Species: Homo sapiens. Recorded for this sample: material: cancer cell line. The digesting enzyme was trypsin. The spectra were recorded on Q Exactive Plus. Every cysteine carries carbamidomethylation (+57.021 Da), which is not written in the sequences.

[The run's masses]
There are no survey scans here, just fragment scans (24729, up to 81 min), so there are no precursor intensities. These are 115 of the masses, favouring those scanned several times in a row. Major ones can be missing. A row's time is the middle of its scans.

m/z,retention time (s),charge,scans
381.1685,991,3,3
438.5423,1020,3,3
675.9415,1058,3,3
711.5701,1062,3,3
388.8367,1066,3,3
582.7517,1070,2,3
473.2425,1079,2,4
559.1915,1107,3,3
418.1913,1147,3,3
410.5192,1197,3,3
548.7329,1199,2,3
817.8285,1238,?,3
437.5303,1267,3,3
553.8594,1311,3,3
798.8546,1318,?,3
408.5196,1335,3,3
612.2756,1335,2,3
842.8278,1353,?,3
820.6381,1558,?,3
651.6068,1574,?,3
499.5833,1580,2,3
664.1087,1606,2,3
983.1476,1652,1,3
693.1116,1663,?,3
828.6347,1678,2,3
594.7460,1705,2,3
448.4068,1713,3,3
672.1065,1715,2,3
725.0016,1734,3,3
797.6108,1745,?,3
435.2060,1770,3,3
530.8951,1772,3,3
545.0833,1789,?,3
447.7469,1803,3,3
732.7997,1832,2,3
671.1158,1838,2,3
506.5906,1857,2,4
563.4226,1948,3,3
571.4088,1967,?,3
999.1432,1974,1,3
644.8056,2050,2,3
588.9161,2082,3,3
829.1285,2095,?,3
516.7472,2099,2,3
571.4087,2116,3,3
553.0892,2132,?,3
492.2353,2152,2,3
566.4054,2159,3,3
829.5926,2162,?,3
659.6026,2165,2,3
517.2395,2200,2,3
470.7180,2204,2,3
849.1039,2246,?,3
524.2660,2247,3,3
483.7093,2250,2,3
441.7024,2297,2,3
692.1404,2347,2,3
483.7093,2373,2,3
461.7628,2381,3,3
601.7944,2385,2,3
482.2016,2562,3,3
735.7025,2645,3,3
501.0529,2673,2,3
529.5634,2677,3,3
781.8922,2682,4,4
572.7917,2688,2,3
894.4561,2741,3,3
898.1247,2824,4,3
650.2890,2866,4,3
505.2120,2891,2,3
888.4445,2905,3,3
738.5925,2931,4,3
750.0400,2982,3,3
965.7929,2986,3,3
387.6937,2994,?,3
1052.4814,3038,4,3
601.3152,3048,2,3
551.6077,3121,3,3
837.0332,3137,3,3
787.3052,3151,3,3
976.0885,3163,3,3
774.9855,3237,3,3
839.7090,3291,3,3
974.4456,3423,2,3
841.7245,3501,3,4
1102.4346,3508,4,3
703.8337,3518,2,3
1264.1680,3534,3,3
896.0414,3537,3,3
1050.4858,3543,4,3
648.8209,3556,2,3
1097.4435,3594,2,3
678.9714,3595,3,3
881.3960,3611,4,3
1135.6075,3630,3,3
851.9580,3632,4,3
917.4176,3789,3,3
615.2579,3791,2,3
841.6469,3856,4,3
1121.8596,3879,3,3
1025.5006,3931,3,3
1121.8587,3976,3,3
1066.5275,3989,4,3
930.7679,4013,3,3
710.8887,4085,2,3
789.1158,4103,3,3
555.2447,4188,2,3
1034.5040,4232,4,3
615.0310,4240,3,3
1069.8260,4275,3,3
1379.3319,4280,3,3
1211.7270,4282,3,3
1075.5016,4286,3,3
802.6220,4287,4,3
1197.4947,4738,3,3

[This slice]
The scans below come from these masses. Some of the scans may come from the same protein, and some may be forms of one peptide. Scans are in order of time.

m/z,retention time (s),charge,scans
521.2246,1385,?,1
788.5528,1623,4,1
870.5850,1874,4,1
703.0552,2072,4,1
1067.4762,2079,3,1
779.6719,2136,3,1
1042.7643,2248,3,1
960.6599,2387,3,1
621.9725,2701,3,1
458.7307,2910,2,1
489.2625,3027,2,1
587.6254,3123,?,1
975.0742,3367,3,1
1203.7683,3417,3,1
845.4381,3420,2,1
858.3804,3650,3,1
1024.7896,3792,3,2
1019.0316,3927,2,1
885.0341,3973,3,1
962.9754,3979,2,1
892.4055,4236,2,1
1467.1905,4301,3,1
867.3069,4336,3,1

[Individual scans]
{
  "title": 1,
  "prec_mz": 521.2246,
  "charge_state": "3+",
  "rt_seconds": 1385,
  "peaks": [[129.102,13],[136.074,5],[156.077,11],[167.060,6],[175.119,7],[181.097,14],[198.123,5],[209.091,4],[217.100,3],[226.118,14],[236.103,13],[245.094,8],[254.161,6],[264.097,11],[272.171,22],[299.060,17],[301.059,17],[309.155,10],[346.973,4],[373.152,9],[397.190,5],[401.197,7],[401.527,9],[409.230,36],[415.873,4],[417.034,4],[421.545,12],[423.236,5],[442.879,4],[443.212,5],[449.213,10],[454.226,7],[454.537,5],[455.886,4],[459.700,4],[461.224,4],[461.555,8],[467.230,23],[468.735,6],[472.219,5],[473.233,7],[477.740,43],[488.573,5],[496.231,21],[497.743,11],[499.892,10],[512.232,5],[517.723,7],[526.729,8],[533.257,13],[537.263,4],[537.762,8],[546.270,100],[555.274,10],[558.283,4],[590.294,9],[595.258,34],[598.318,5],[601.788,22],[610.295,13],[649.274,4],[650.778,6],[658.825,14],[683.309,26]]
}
Possible identities:
* M[Oxidation]PQPSSGRES[Phospho]PRH | almost certain
Protein: Isoform 2 of NADH dehydrogenase [ubiquinone] flavoprotein 3, mitochondrial (NDUFV3, P56181-2) (or a close relative)
Peak annotations:
156.077 → y1
181.097 → b2-CH4SO
217.100 → a2
245.094 → b2
309.155 → b3-CH4SO
373.152 → b3
409.230 → y3
454.226 → y8-H3PO4 2+
459.700 → y7 2+
497.743 → y9-H3PO4 2+
499.892 → parent-CH4SO 3+
546.270 → y10-H3PO4 2+
595.258 → y10 2+
610.295 → y11-H3PO4 2+
650.778 → y11-NH3 2+
658.825 → y12-H3PO4 2+

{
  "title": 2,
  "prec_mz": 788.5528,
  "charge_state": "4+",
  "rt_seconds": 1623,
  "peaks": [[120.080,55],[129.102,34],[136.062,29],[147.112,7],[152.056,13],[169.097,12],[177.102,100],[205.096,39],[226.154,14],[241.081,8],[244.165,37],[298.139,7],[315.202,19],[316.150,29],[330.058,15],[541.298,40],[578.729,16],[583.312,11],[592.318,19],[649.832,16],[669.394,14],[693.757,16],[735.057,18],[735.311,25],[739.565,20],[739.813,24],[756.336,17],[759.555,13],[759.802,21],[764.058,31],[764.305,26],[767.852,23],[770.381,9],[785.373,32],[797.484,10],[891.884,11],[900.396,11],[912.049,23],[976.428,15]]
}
Possible identities:
* GFEEEHKDS[Phospho]DDDSS[Phospho]DDEQEKKPEAPK | about even
* GFEEEHKDS[Phospho]DDDS[Phospho]SDDEQEKKPEAPK | about even
The doubt is over which residue is modified.
Protein: Splicing factor 3B subunit 2 (SF3B2, Q13435)
Peak annotations for the first candidate:
120.080 → Imm-F
129.102 → y1-H2O
147.112 → y1
169.097 → internal-AP
177.102 → a2
205.096 → b2
226.154 → y2-H2O
244.165 → y2
298.139 → internal-PEA
315.202 → y3
541.298 → y5
578.729 → b10-H3PO4 2+
583.312 → y10-H2O 2+
592.318 → y10 2+
649.832 → y11 2+
669.394 → y6
693.757 → b12-H3PO4 2+
764.058 → parent-H3PO4 4+
764.305 → parent-H3PO4 4+ M+1
785.373 → y14-H3PO4 2+
797.484 → y7
900.396 → y16-H3PO4 2+

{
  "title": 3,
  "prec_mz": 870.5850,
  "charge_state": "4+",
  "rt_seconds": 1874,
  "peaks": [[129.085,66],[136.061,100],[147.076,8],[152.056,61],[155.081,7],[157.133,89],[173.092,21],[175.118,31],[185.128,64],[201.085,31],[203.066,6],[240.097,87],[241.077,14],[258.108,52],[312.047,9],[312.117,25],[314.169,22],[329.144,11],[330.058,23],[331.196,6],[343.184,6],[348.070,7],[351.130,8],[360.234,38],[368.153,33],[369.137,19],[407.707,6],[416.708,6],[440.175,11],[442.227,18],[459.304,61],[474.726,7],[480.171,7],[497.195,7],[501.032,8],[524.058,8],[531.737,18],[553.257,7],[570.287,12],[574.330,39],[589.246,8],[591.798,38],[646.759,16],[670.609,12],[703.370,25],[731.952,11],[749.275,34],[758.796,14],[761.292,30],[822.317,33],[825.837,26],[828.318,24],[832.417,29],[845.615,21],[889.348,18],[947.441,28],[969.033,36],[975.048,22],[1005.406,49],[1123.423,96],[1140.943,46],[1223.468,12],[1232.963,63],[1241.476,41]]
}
Possible identities:
* ALEQQEAESDS[Phospho]SDTEEKDDDDDDEEDVGKR | about even
* ALEQQEAESDSS[Phospho]DTEEKDDDDDDEEDVGKR | less likely
* ALEQQEAES[Phospho]DSSDTEEKDDDDDDEEDVGKR | less likely
The doubt is over which residue is modified.
Protein: Protein MAK16 homolog (MAK16, Q9BXY0)
Peak annotations for the first candidate:
157.133 → a2
175.118 → y1
185.128 → b2
314.169 → b3
329.144 → internal-QEA
343.184 → y6-H2O 2+
360.234 → y3
407.707 → y7-H2O 2+
416.708 → y7 2+
442.227 → b4
459.304 → y4
531.737 → y9 2+
553.257 → b5-NH3
570.287 → b5
574.330 → y5
589.246 → y10 2+
646.759 → y11 2+
670.609 → y17 3+
703.370 → y6
825.837 → y14 2+
832.417 → y7
947.441 → y8
1005.406 → y17 2+
1140.943 → y20-H3PO4 2+

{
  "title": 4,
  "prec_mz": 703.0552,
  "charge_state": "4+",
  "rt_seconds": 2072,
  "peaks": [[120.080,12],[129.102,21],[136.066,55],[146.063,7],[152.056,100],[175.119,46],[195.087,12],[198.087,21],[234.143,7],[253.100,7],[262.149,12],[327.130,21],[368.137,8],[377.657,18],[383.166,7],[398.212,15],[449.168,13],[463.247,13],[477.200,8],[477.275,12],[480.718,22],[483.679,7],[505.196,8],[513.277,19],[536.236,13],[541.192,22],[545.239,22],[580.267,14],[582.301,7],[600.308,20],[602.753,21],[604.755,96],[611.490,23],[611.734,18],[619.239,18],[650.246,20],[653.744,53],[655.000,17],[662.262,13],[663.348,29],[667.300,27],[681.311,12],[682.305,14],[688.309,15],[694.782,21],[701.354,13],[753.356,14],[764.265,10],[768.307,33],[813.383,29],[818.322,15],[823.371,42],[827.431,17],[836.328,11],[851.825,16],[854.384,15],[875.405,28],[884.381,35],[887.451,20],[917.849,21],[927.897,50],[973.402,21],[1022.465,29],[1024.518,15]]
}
Possible identities:
* RATS[Phospho]PSSSVSGDFDDGHHSVSTPGPSR as its M+2 isotope | more likely than not
* RAT[Phospho]SPSSSVSGDFDDGHHSVSTPGPSR as its M+2 isotope | less likely
The doubt is over which residue is modified.
Protein: Protein polybromo-1 (PBRM1, Q86U86)
Peak annotations for the first candidate:
120.080 → Imm-F
175.119 → y1
262.149 → y2
398.212 → b4-H3PO4
477.200 → b9 2+
513.277 → y5
582.301 → b6-H3PO4
662.262 → b6-H2O
701.354 → y7
836.328 → b8-H2O
884.381 → y17 2+
887.451 → y9
927.897 → y18 2+
1024.518 → y10

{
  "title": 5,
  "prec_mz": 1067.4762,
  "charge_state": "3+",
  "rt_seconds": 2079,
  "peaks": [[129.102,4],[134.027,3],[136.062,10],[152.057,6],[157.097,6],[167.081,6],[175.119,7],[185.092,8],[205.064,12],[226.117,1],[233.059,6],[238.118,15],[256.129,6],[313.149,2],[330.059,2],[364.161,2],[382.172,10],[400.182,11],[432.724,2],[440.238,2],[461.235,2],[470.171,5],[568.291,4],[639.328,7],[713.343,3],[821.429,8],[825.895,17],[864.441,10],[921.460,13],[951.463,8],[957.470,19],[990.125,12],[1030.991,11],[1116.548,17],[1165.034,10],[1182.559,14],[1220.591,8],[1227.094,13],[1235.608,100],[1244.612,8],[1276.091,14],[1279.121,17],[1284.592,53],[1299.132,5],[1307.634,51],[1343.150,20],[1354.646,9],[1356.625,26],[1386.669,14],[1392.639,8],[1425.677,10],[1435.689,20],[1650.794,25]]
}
Possible identities:
* CAPSAGSPAAAVGRES[Phospho]PGAAATSSSGPQAQQHR as its M+1 isotope | more likely than not
* CAPSAGS[Phospho]PAAAVGRESPGAAATSSSGPQAQQHR as its M+1 isotope | less likely
The doubt is over which residue is modified.
Protein: 7SK snRNA methylphosphate capping enzyme (MEPCE, Q7L2J0)
Peak annotations for the first candidate:
129.102 → internal-VG-CO
157.097 → internal-VG
167.081 → internal-PS-H2O
175.119 → y1
185.092 → internal-PS
226.117 → internal-PQ
238.118 → internal-APS-H2O
256.129 → internal-APS
313.149 → internal-PSAG
400.182 → internal-PSAGS
432.724 → y7 2+
440.238 → y3
461.235 → y8 2+
568.291 → y4
639.328 → y5
713.343 → y14 2+
825.895 → y17 2+
864.441 → y7
921.460 → y8
990.125 → y31 3+
1116.548 → y23-H3PO4 2+
1182.559 → y11
1276.091 → y26-H2O 2+
1354.646 → y13
1392.639 → y29 2+
1425.677 → y14
1435.689 → y31-H3PO4 2+
1650.794 → y17

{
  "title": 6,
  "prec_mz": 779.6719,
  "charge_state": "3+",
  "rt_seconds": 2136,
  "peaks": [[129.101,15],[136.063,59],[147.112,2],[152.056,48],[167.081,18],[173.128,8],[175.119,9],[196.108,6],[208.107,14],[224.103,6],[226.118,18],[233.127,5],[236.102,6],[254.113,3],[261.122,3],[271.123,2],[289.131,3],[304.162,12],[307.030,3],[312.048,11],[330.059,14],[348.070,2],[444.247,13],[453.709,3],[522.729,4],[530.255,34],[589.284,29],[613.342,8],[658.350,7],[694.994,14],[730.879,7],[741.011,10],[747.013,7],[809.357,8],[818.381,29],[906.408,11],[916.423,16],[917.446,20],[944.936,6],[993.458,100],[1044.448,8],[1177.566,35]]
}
Possible identities: no reliable match

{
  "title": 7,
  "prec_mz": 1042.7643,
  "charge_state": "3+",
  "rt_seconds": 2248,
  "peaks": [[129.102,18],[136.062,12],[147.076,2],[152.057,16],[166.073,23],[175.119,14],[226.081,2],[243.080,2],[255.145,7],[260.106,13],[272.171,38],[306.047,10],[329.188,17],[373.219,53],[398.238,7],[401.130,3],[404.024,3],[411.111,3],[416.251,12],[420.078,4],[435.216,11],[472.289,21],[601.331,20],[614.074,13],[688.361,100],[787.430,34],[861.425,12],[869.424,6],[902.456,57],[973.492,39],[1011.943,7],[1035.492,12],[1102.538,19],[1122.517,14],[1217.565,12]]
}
Possible identities:
* KVTSPSSSSSSSSSDSES[Phospho]DDEADVSEVTPR | less likely
* KVTSPSSSSSSSSSDS[Phospho]ESDDEADVSEVTPR | less likely
* KVTSPSSSSSSSSS[Phospho]DSESDDEADVSEVTPR | less likely
* KVTSPSSSSSSSS[Phospho]SDSESDDEADVSEVTPR | less likely
The doubt is over which residue is modified.
Protein: Isoform 2 of NADH dehydrogenase [ubiquinone] flavoprotein 3, mitochondrial (NDUFV3, P56181-2)
Peak annotations for the first candidate:
175.119 → y1
255.145 → y2-NH3
272.171 → y2
373.219 → y3
398.238 → b4-H2O
416.251 → b4
472.289 → y4
601.331 → y5
688.361 → y6
787.430 → y7
861.425 → b9
902.456 → y8
973.492 → y9
1035.492 → b11
1102.538 → y10
1122.517 → b12
1217.565 → y11

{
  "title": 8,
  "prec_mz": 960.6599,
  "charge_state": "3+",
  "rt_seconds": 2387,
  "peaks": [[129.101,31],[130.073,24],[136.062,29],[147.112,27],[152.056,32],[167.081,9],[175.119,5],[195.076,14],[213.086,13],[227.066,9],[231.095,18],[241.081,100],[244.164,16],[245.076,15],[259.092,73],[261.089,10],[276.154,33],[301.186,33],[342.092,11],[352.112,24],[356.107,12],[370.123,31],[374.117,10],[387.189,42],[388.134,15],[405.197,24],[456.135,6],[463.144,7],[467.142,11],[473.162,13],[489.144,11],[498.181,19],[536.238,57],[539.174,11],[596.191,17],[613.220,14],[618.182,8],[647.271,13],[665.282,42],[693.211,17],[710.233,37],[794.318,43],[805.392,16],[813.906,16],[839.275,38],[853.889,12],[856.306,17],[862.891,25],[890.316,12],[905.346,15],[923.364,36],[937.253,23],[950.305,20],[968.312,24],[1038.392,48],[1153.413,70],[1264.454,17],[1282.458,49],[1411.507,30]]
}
Possible identities:
* QDNDT[Phospho]GNEEQEEEEDDEEEMEEK | almost certain
Protein: Probable ATP-dependent RNA helicase DDX10 (DDX10, Q13206)
Peak annotations:
129.101 → y1-H2O
147.112 → y1
227.066 → b2-NH3
231.095 → internal-EE-CO
241.081 → internal-EE-H2O
245.076 → internal-ED
259.092 → internal-EE
261.089 → internal-EM
276.154 → y2
356.107 → internal-EED-H2O
370.123 → internal-EEE-H2O
374.117 → internal-EED
387.189 → y3-H2O
388.134 → internal-EEE
405.197 → y3
456.135 → b4-NH3
473.162 → b4
489.144 → internal-EEDD
536.238 → y4
613.220 → b6-H3PO4
647.271 → y5-H2O
665.282 → y5
794.318 → y6
856.306 → b8-H3PO4
890.316 → y14-H2O 2+
905.346 → y7-H2O
923.364 → y7
937.253 → b8-NH3
1038.392 → y8
1153.413 → y9
1264.454 → y10-H2O
1282.458 → y10
1411.507 → y11

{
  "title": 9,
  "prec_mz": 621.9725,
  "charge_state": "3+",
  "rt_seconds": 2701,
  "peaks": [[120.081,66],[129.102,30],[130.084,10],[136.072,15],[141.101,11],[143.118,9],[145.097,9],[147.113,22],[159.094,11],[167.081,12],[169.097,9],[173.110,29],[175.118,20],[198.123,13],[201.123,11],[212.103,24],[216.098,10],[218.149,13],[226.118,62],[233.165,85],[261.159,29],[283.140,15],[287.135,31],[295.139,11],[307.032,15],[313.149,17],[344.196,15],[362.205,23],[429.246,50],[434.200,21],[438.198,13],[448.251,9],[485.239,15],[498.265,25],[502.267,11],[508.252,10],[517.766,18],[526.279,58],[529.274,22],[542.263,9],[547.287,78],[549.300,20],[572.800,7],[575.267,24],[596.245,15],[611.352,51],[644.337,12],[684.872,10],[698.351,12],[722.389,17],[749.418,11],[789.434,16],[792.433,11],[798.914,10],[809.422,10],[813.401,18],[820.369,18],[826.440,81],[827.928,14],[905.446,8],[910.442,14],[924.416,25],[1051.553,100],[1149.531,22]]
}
Possible identities:
* FITANPAPQSQLS[Phospho]PNAK | almost certain
Protein: Protein Tob2 (TOB2, Q14106)
Peak annotations:
120.081 → Imm-F
129.102 → y1-H2O
130.084 → y1-NH3
141.101 → internal-PA-CO
147.113 → y1
169.097 → internal-PA
198.123 → internal-PQ-CO
201.123 → y2-NH3
212.103 → internal-NP
216.098 → internal-QS
218.149 → y2
226.118 → internal-PQ
233.165 → a2
261.159 → b2
283.140 → internal-ANP
287.135 → internal-TAN
295.139 → internal-PQS-H2O
313.149 → internal-PQS
344.196 → b3-H2O
362.205 → b3
429.246 → y4
498.265 → y5-H3PO4
526.279 → y10-H3PO4 2+
529.274 → b5-H2O
547.287 → b5
575.267 → y10 2+
596.245 → y5
611.352 → y6-H3PO4
644.337 → b6
698.351 → b7-NH3
820.369 → y7-NH3
826.440 → y8-H3PO4
924.416 → y8
1051.553 → y10-H3PO4
1149.531 → y10

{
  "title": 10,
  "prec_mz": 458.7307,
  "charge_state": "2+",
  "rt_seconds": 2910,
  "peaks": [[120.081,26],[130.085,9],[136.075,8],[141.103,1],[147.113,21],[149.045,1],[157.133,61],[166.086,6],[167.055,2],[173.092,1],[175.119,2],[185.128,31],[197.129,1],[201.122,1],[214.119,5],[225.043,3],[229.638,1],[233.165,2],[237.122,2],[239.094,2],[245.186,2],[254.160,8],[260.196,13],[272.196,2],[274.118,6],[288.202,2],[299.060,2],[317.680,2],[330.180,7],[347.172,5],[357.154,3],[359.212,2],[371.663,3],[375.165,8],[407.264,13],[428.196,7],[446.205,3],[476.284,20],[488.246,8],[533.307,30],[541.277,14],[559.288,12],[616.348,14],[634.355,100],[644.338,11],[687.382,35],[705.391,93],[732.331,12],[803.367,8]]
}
Possible identities:
* IATGS[Phospho]FLK | almost certain
Protein: Bifunctional phosphoribosylaminoimidazole carboxylase/phosphoribosylaminoimidazole succinocarboxamide synthetase (PAICS, P22234)
Peak annotations:
120.081 → Imm-F
130.085 → y1-NH3
147.113 → y1
157.133 → a2
173.092 → internal-AT
185.128 → b2
260.196 → y2
317.680 → y6-H3PO4 2+
407.264 → y3
476.284 → y4-H3PO4
533.307 → y5-H3PO4
559.288 → b6-H3PO4
634.355 → y6-H3PO4
705.391 → y7-H3PO4
732.331 → y6
803.367 → y7

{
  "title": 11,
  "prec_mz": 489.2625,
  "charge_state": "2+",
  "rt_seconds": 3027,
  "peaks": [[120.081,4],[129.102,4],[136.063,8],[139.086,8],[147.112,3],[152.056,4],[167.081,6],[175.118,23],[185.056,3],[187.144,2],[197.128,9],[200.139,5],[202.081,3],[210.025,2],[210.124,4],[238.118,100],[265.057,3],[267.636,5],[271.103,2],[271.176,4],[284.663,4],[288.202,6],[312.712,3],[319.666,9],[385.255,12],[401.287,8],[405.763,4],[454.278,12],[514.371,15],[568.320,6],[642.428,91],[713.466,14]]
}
Possible identities:
* S[Phospho]PAQILLR | highly likely
* S[Phospho]PAQILIR | less likely
The sequence fits with Ile and with Leu.
Protein: Aldo-keto reductase family 1 member A1 (AKR1A1, P14550) (or a close relative)
Peak annotations for the first candidate:
167.081 → b2-H3PO4
175.118 → y1
238.118 → b3-H3PO4
265.057 → b2
271.176 → y2-NH3
288.202 → y2
401.287 → y3
405.763 → y7 2+
514.371 → y4
642.428 → y5
713.466 → y6

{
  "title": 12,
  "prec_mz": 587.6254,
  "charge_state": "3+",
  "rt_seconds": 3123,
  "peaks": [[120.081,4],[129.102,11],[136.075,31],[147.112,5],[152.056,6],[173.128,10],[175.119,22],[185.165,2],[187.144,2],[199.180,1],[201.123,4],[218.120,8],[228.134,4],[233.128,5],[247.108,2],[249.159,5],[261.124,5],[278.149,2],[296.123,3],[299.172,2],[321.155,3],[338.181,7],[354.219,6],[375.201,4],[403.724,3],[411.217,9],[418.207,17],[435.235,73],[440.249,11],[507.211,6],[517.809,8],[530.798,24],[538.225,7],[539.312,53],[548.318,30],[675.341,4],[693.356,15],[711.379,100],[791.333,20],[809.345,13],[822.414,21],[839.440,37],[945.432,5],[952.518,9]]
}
Possible identities:
* KLS[Phospho]EPSSLQYLPYR | almost certain
Protein: 3-hydroxy-3-methylglutaryl-coenzyme A reductase (HMGCR, P04035)
Peak annotations:
136.075 → Imm-Y
173.128 → internal-SL-CO
175.119 → y1
201.123 → internal-SL
218.120 → y3 2+
233.128 → internal-PY-CO
261.124 → internal-PY
321.155 → y2-NH3
338.181 → y2
418.207 → y3-NH3
435.235 → y3
440.249 → b4-H3PO4
538.225 → b4
548.318 → y4
711.379 → y5
791.333 → b7-H2O
809.345 → b7
822.414 → y6-NH3
839.440 → y6
952.518 → y7

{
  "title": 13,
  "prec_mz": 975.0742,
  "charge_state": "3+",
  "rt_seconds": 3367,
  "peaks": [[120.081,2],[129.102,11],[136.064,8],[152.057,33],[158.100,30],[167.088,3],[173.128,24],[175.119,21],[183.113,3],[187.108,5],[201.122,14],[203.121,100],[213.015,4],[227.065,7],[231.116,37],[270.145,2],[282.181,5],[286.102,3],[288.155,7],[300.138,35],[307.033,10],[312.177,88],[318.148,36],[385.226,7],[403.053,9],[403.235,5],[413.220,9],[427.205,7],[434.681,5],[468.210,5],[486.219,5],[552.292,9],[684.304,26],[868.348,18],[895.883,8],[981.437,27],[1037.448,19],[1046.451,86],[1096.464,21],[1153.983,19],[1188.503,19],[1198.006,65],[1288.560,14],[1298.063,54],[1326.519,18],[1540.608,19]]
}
Possible identities:
* MVSISSEPFGHLVDDDDIS[Phospho]DQEDHR | almost certain
Protein: EARP and GARP complex-interacting protein 1 (EIPR1, Q53HC9)
Peak annotations:
120.081 → Imm-F
173.128 → internal-SI-CO
175.119 → y1
183.113 → internal-SI-H2O
187.108 → internal-VS
201.122 → internal-SI
203.121 → a2
231.116 → b2
270.145 → internal-SIS-H2O
288.155 → internal-SIS
300.138 → b3-H2O
312.177 → y2
318.148 → b3
413.220 → b4-H2O
427.205 → y3
434.681 → y7-H3PO4 2+
552.292 → internal-PFGHL
684.304 → y5
868.348 → y7-H3PO4
895.883 → y15-H3PO4 2+
981.437 → y8-H3PO4
1046.451 → y18-H3PO4 2+
1096.464 → y9-H3PO4
1198.006 → y21-H3PO4 2+
1298.063 → y23-H3PO4 2+
1326.519 → y11-H3PO4
1540.608 → y13-H3PO4

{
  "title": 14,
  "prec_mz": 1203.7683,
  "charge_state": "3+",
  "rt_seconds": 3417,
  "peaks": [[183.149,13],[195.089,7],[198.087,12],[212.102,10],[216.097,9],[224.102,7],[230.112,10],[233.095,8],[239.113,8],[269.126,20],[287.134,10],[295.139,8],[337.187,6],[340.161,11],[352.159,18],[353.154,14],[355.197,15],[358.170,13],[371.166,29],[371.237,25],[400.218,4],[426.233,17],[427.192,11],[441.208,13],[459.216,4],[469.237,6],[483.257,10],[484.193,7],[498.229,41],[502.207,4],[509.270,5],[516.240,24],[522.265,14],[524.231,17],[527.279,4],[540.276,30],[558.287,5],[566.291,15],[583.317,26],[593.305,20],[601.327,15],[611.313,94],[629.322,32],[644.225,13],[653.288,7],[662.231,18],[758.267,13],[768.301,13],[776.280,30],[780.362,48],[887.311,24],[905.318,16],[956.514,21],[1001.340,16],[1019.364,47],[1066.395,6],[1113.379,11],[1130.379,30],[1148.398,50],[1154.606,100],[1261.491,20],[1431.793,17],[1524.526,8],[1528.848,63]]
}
Possible identities:
* GASAATGIPLES[Phospho]DEDS[Phospho]NDNDNDIENENCMHTN | highly likely
Protein: Ubiquitin carboxyl-terminal hydrolase 15 (USP15, Q9Y4E8)
Peak annotations:
198.087 → b3-H2O
212.102 → internal-ASA-H2O
216.097 → b3
230.112 → internal-ASA
239.113 → internal-HT
269.126 → b4-H2O
287.134 → b4
340.161 → b5-H2O
353.154 → y3-H2O
358.170 → b5
371.166 → y3
441.208 → b6-H2O
459.216 → b6
484.193 → y4-H2O
498.229 → b7-H2O
502.207 → y4
516.240 → b7
601.327 → a8
611.313 → b8-H2O
629.322 → b8
644.225 → y5-H2O
662.231 → y5
758.267 → y6-H2O
776.280 → y6
887.311 → y7-H2O
905.318 → y7
1019.364 → y8
1148.398 → y9
1261.491 → y10

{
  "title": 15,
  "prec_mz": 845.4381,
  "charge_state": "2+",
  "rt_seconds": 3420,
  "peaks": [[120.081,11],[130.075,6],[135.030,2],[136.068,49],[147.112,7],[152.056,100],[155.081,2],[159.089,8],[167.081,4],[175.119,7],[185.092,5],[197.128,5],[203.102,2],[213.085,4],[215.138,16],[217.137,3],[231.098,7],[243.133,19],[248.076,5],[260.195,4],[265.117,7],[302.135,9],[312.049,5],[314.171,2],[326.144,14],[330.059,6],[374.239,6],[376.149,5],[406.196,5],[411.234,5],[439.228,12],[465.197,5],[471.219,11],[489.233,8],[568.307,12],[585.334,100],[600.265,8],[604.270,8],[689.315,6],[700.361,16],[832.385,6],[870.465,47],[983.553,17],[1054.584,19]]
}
Possible identities:
* ELYTEALGIDPNNIK | almost certain
Protein: DnaJ homolog subfamily C member 7 (DNAJC7, Q99615)
Peak annotations:
147.112 → y1
185.092 → internal-DP-CO
203.102 → internal-TE-CO
213.085 → internal-DP
215.138 → a2
231.098 → internal-TE
243.133 → b2
260.195 → y2
265.117 → internal-YT
302.135 → internal-TEA
314.171 → internal-EAL
326.144 → internal-PNN
374.239 → y3
406.196 → b3
439.228 → internal-PNNI
465.197 → internal-YTEA
489.233 → b4-H2O
568.307 → y5-NH3
585.334 → y5
689.315 → b6-H2O
700.361 → y6
870.465 → y8
983.553 → y9
1054.584 → y10

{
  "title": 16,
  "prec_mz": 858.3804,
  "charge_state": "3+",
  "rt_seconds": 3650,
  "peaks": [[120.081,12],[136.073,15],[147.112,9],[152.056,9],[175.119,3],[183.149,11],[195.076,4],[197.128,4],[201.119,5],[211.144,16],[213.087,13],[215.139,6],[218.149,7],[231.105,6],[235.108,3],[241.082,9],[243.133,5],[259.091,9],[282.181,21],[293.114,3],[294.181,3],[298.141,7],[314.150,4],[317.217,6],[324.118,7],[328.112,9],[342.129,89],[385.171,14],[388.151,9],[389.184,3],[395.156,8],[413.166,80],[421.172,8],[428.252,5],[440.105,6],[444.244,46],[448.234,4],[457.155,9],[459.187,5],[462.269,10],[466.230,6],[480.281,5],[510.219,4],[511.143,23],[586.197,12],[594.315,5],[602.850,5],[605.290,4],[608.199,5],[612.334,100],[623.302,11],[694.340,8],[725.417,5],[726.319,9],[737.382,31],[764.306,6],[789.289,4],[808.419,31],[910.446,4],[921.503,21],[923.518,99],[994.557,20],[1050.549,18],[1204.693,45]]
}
Possible identities:
* EEFASTCPDDEEIELAYEQVAK | highly likely
Protein: Chloride intracellular channel protein 1 (CLIC1, O00299)
Peak annotations:
120.081 → Imm-F
147.112 → y1
218.149 → y2
241.082 → b2-H2O
259.091 → b2
317.217 → y3
388.151 → b3-H2O
428.252 → y4-NH3
459.187 → b4-H2O
737.382 → y6
808.419 → y7
921.503 → y8
1050.549 → y9

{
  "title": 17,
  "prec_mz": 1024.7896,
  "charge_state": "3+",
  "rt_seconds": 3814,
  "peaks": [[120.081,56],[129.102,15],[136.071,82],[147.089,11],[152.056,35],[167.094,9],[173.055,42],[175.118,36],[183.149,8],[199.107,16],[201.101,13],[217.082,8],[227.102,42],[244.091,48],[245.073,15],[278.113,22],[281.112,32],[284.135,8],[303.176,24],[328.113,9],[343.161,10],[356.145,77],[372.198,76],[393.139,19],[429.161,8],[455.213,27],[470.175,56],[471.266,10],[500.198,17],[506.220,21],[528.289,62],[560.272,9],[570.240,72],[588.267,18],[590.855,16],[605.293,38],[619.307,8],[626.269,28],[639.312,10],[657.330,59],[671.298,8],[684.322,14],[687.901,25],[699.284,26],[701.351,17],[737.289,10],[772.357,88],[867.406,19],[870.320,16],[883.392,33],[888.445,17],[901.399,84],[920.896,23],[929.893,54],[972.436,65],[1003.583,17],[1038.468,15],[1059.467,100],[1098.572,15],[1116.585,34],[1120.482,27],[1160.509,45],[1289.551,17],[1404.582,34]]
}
Possible identities:
* VLDNYLTSPLPEEVDETSAEDEGVS[Phospho]QR | almost certain
Protein: Chloride intracellular channel protein 1 (CLIC1, O00299)
Peak annotations:
175.118 → y1
199.107 → internal-PE-CO
227.102 → internal-PE
278.113 → internal-NY
303.176 → y2
343.161 → internal-LDN
356.145 → internal-PEE
372.198 → y3-H3PO4
393.139 → internal-DNY
455.213 → internal-PEEV
470.175 → y3
471.266 → y4-H3PO4
500.198 → y8 2+
506.220 → internal-LDNY
528.289 → y5-H3PO4
570.240 → internal-PEEVD
588.267 → b5-NH3
605.293 → b5
626.269 → y5
657.330 → y6-H3PO4
699.284 → internal-PEEVDE
701.351 → b6-NH3
737.289 → y6-H2O
772.357 → y7-H3PO4
870.320 → y7
888.445 → b8-H2O
901.399 → y8-H3PO4
929.893 → y17-H3PO4 2+
972.436 → y9-H3PO4
1059.467 → y10-H3PO4
1098.572 → b10-H2O
1116.585 → b10
1160.509 → y11-H3PO4
1289.551 → y12-H3PO4
1404.582 → y13-H3PO4

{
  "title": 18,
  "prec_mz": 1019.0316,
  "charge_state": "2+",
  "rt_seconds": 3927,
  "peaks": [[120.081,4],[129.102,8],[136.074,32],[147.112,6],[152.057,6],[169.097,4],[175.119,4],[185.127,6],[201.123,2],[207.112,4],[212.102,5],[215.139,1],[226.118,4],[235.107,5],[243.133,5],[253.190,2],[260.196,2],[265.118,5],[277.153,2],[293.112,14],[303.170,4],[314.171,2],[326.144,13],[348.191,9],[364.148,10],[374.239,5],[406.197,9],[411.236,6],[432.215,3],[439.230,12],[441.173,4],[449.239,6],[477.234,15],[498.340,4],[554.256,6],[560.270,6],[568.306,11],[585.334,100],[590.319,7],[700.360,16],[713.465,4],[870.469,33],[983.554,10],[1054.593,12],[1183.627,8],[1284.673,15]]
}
Relative to scan 15, the neutral mass is about 347.19 Da heavier. The peaks in common include scan 15's y1, y2, y3, y5, y6, y8, y9 and y10. Moved by the same mass: scan 15's b2 to 590.319 (b5 here).
Possible identities:
* LAYELYTEALGIDPNNIK | almost certain
Protein: DnaJ homolog subfamily C member 7 (DNAJC7, Q99615)
Peak annotations:
129.102 → y1-H2O
136.074 → Imm-Y
147.112 → y1
185.127 → b2
207.112 → internal-AY-CO
212.102 → internal-PN
215.139 → internal-EL-CO
235.107 → internal-AY
243.133 → internal-EL
260.196 → y2
265.118 → internal-YT
277.153 → internal-LY
293.112 → internal-YE
314.171 → internal-EAL
326.144 → internal-PNN
348.191 → b3
364.148 → internal-AYE
374.239 → y3
406.197 → internal-YEL
439.230 → internal-PNNI
441.173 → internal-DPNN
449.239 → a4
477.234 → b4
568.306 → y5-NH3
585.334 → y5
590.319 → b5
700.360 → y6
870.469 → y8
983.554 → y9
1054.593 → y10
1183.627 → y11
1284.673 → y12

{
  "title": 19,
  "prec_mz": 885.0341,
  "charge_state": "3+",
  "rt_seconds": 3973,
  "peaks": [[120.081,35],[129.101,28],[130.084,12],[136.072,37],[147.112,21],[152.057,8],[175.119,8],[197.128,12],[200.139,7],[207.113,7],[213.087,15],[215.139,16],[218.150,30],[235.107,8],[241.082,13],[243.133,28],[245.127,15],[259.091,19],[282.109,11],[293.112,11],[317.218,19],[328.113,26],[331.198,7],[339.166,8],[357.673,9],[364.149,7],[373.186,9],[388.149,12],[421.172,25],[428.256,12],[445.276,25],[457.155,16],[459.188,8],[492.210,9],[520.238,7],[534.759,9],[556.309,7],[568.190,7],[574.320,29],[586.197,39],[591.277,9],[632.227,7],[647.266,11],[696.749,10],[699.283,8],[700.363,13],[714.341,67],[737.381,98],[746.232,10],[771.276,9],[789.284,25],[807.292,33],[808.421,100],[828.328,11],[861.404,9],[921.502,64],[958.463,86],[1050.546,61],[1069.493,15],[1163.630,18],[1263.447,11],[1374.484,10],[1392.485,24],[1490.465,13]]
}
Compared with scan 16, the neutral mass is about 79.96 Da heavier. Recurring here: scan 16's b2, y1, y2, y3, y6, y7, y8 and y9.
Possible identities:
* EEFAS[Phospho]TCPDDEEIELAYEQVAK | about even
* EEFAST[Phospho]CPDDEEIELAYEQVAK | about even
The doubt is over which residue is modified.
Protein: Chloride intracellular channel protein 1 (CLIC1, O00299)
Peak annotations for the first candidate:
120.081 → Imm-F
129.101 → y1-H2O
130.084 → y1-NH3
147.112 → y1
200.139 → y2-H2O
207.113 → internal-AY-CO
213.087 → internal-PD
215.139 → internal-EI-CO
218.150 → y2
235.107 → internal-AY
241.082 → b2-H2O
243.133 → internal-EI
259.091 → b2
293.112 → internal-YE
317.218 → y3
328.113 → internal-PDD
364.149 → internal-AYE
388.149 → b3-H2O
421.172 → internal-YEQ
445.276 → y4
457.155 → internal-PDDE
459.188 → b4-H2O
492.210 → internal-AYEQ
520.238 → internal-YEQV
556.309 → y5-H2O
574.320 → y5
586.197 → internal-PDDEE
647.266 → b6-H3PO4
699.283 → internal-PDDEEI
737.381 → y6
807.292 → b7-H3PO4
808.421 → y7
921.502 → y8
1050.546 → y9
1163.630 → y10
1263.447 → b11-H3PO4
1392.485 → b12-H3PO4
1490.465 → b12

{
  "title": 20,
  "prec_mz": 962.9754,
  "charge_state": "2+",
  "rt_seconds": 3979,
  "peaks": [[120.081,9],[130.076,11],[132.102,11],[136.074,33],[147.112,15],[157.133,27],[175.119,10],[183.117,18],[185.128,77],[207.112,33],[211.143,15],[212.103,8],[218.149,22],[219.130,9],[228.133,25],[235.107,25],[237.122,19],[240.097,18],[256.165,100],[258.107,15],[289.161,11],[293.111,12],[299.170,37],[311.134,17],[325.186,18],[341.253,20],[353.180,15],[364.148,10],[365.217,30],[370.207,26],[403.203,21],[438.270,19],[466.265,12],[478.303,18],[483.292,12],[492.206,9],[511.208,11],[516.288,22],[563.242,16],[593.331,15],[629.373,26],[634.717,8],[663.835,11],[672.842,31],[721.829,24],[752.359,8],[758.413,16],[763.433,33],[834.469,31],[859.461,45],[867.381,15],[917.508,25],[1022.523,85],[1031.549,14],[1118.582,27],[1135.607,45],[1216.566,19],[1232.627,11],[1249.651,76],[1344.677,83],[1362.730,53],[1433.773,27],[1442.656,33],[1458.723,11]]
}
Possible identities:
* LAALNPESNT[Phospho]AGLDIFAK | highly likely
Protein: Chloride intracellular channel protein 1 (CLIC1, O00299)
Peak annotations:
120.081 → Imm-F
147.112 → y1
157.133 → a2
185.128 → b2
212.103 → internal-NP
218.149 → y2
228.133 → internal-LN
256.165 → b3
299.170 → internal-ALN
325.186 → internal-LNP
365.217 → y3
370.207 → internal-AALN
466.265 → b5-NH3
478.303 → y4
483.292 → b5
593.331 → y5
672.842 → y13-H3PO4 2+
721.829 → y13 2+
763.433 → y7
834.469 → y8
917.508 → y9-H3PO4
1031.549 → y10-H3PO4
1118.582 → y11-H3PO4
1216.566 → y11
1344.677 → y13-H3PO4
1442.656 → y13
1458.723 → y14-H3PO4

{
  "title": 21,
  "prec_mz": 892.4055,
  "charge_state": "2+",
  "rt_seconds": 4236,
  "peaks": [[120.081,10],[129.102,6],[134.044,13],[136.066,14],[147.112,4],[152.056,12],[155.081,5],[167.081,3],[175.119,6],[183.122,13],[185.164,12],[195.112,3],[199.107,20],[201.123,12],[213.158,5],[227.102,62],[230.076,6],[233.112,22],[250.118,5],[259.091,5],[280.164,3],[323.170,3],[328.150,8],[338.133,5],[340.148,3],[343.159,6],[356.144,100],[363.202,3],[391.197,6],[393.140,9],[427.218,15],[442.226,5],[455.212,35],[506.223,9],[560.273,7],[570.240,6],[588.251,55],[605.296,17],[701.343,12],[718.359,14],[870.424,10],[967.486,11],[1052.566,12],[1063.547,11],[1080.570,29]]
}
Possible identities:
* VLDNYLTS[Phospho]PLPEEVD | highly likely
* VLDNYLT[Phospho]SPLPEEVD | less likely
The doubt is over which residue is modified.
Protein: Chloride intracellular channel protein 1 (CLIC1, O00299)
Peak annotations for the first candidate:
134.044 → y1
185.164 → a2
213.158 → b2
233.112 → y2
338.133 → internal-PEE-H2O
343.159 → internal-LDN
356.144 → internal-PEE
391.197 → internal-NYL
393.140 → internal-DNY
442.226 → b4
455.212 → internal-PEEV
506.223 → internal-LDNY
570.240 → y5-H2O
588.251 → y5
605.296 → b5
701.343 → y6

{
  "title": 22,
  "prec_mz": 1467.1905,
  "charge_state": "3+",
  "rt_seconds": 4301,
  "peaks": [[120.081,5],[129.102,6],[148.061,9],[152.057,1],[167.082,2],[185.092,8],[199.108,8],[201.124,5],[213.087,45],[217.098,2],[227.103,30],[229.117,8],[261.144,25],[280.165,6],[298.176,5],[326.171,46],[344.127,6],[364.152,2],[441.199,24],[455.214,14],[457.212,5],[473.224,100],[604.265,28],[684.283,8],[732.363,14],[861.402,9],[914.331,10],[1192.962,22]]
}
Possible identities: no confident match

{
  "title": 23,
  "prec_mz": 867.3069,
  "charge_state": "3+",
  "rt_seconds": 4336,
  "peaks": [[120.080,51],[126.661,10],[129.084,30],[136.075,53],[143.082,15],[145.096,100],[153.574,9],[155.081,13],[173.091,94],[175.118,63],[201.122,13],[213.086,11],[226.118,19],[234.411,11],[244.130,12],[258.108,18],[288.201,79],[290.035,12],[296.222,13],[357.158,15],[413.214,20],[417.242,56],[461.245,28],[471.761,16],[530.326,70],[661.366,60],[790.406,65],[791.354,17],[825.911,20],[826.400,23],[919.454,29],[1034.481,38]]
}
Possible identities:
* TAAGEYDS[Phospho]VS[Phospho]ES[Phospho]EDEEMLEIR | about even
* TAAGEY[Phospho]DS[Phospho]VSES[Phospho]EDEEMLEIR | less likely
* TAAGEY[Phospho]DS[Phospho]VS[Phospho]ESEDEEMLEIR | less likely
* TAAGEY[Phospho]DSVS[Phospho]ES[Phospho]EDEEMLEIR | less likely
The doubt is over which residue is modified.
Protein: GTP-binding protein 4 (GTPBP4, Q9BZE4)
Peak annotations for the first candidate:
136.075 → Imm-Y
143.082 → internal-AA
145.096 → a2
155.081 → b2-H2O
173.091 → b2
175.118 → y1
226.118 → b3-H2O
244.130 → b3
258.108 → internal-AGE
288.201 → y2
417.242 → y3
530.326 → y4
661.366 → y5
790.406 → y6
919.454 → y7
1034.481 → y8

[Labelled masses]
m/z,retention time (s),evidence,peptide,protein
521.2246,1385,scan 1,M[Oxidation]PQPSSGRES[Phospho]PRH,NDUFV3 (or a close relative)
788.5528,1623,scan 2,GFEEEHKDS[Phospho]DDDSS[Phospho]DDEQEKKPEAPK (site uncertain),SF3B2
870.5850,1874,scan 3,ALEQQEAESDS[Phospho]SDTEEKDDDDDDEEDVGKR (site uncertain),MAK16
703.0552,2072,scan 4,RATS[Phospho]PSSSVSGDFDDGHHSVSTPGPSR as its M+2 isotope (site uncertain),PBRM1
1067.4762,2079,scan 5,CAPSAGSPAAAVGRES[Phospho]PGAAATSSSGPQAQQHR as its M+1 isotope (site uncertain),MEPCE
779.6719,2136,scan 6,unknown,-
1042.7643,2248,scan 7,KVTSPSSSSSSSSSDSES[Phospho]DDEADVSEVTPR (site uncertain),NDUFV3
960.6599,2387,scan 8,QDNDT[Phospho]GNEEQEEEEDDEEEMEEK,DDX10
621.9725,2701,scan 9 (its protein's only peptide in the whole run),FITANPAPQSQLS[Phospho]PNAK,TOB2 (rests on one peptide)
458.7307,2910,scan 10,IATGS[Phospho]FLK,PAICS
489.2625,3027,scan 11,S[Phospho]PAQILLR,AKR1A1 (or a close relative)
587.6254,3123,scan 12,KLS[Phospho]EPSSLQYLPYR,HMGCR
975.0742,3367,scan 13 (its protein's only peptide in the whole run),MVSISSEPFGHLVDDDDIS[Phospho]DQEDHR,EIPR1 (rests on one peptide)
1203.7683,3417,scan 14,GASAATGIPLES[Phospho]DEDS[Phospho]NDNDNDIENENCMHTN,USP15
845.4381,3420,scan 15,ELYTEALGIDPNNIK,DNAJC7
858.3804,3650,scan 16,EEFASTCPDDEEIELAYEQVAK,CLIC1
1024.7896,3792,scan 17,VLDNYLTSPLPEEVDETSAEDEGVS[Phospho]QR,CLIC1
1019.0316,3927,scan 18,LAYELYTEALGIDPNNIK,DNAJC7
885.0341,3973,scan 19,EEFAS[Phospho]TCPDDEEIELAYEQVAK (site uncertain),CLIC1
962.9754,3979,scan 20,LAALNPESNT[Phospho]AGLDIFAK,CLIC1
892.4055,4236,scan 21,VLDNYLTS[Phospho]PLPEEVD (site uncertain),CLIC1
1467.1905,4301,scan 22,unknown,-
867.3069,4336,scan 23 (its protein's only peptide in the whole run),TAAGEYDS[Phospho]VS[Phospho]ES[Phospho]EDEEMLEIR (site uncertain),GTPBP4 (rests on one peptide)

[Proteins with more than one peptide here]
- Scans 1 and 7: 2 peptides of Isoform 2 of NADH dehydrogenase [ubiquinone] flavoprotein 3, mitochondrial (NDUFV3, P56181-2). These scans cover residues 147-176 and 461-473 of its 473 residues. 1 of the peptides could also come from a close relative.
- Scans 15 and 18: 2 peptides of DnaJ homolog subfamily C member 7 (DNAJC7, Q99615). These scans cover residues 274-291 of its 494 residues.
- Scans 16, 17, 19, 20 and 21: 4 peptides of Chloride intracellular channel protein 1 (CLIC1, O00299). These scans cover residues 96-113, 139-165 and 217-238 of its 241 residues.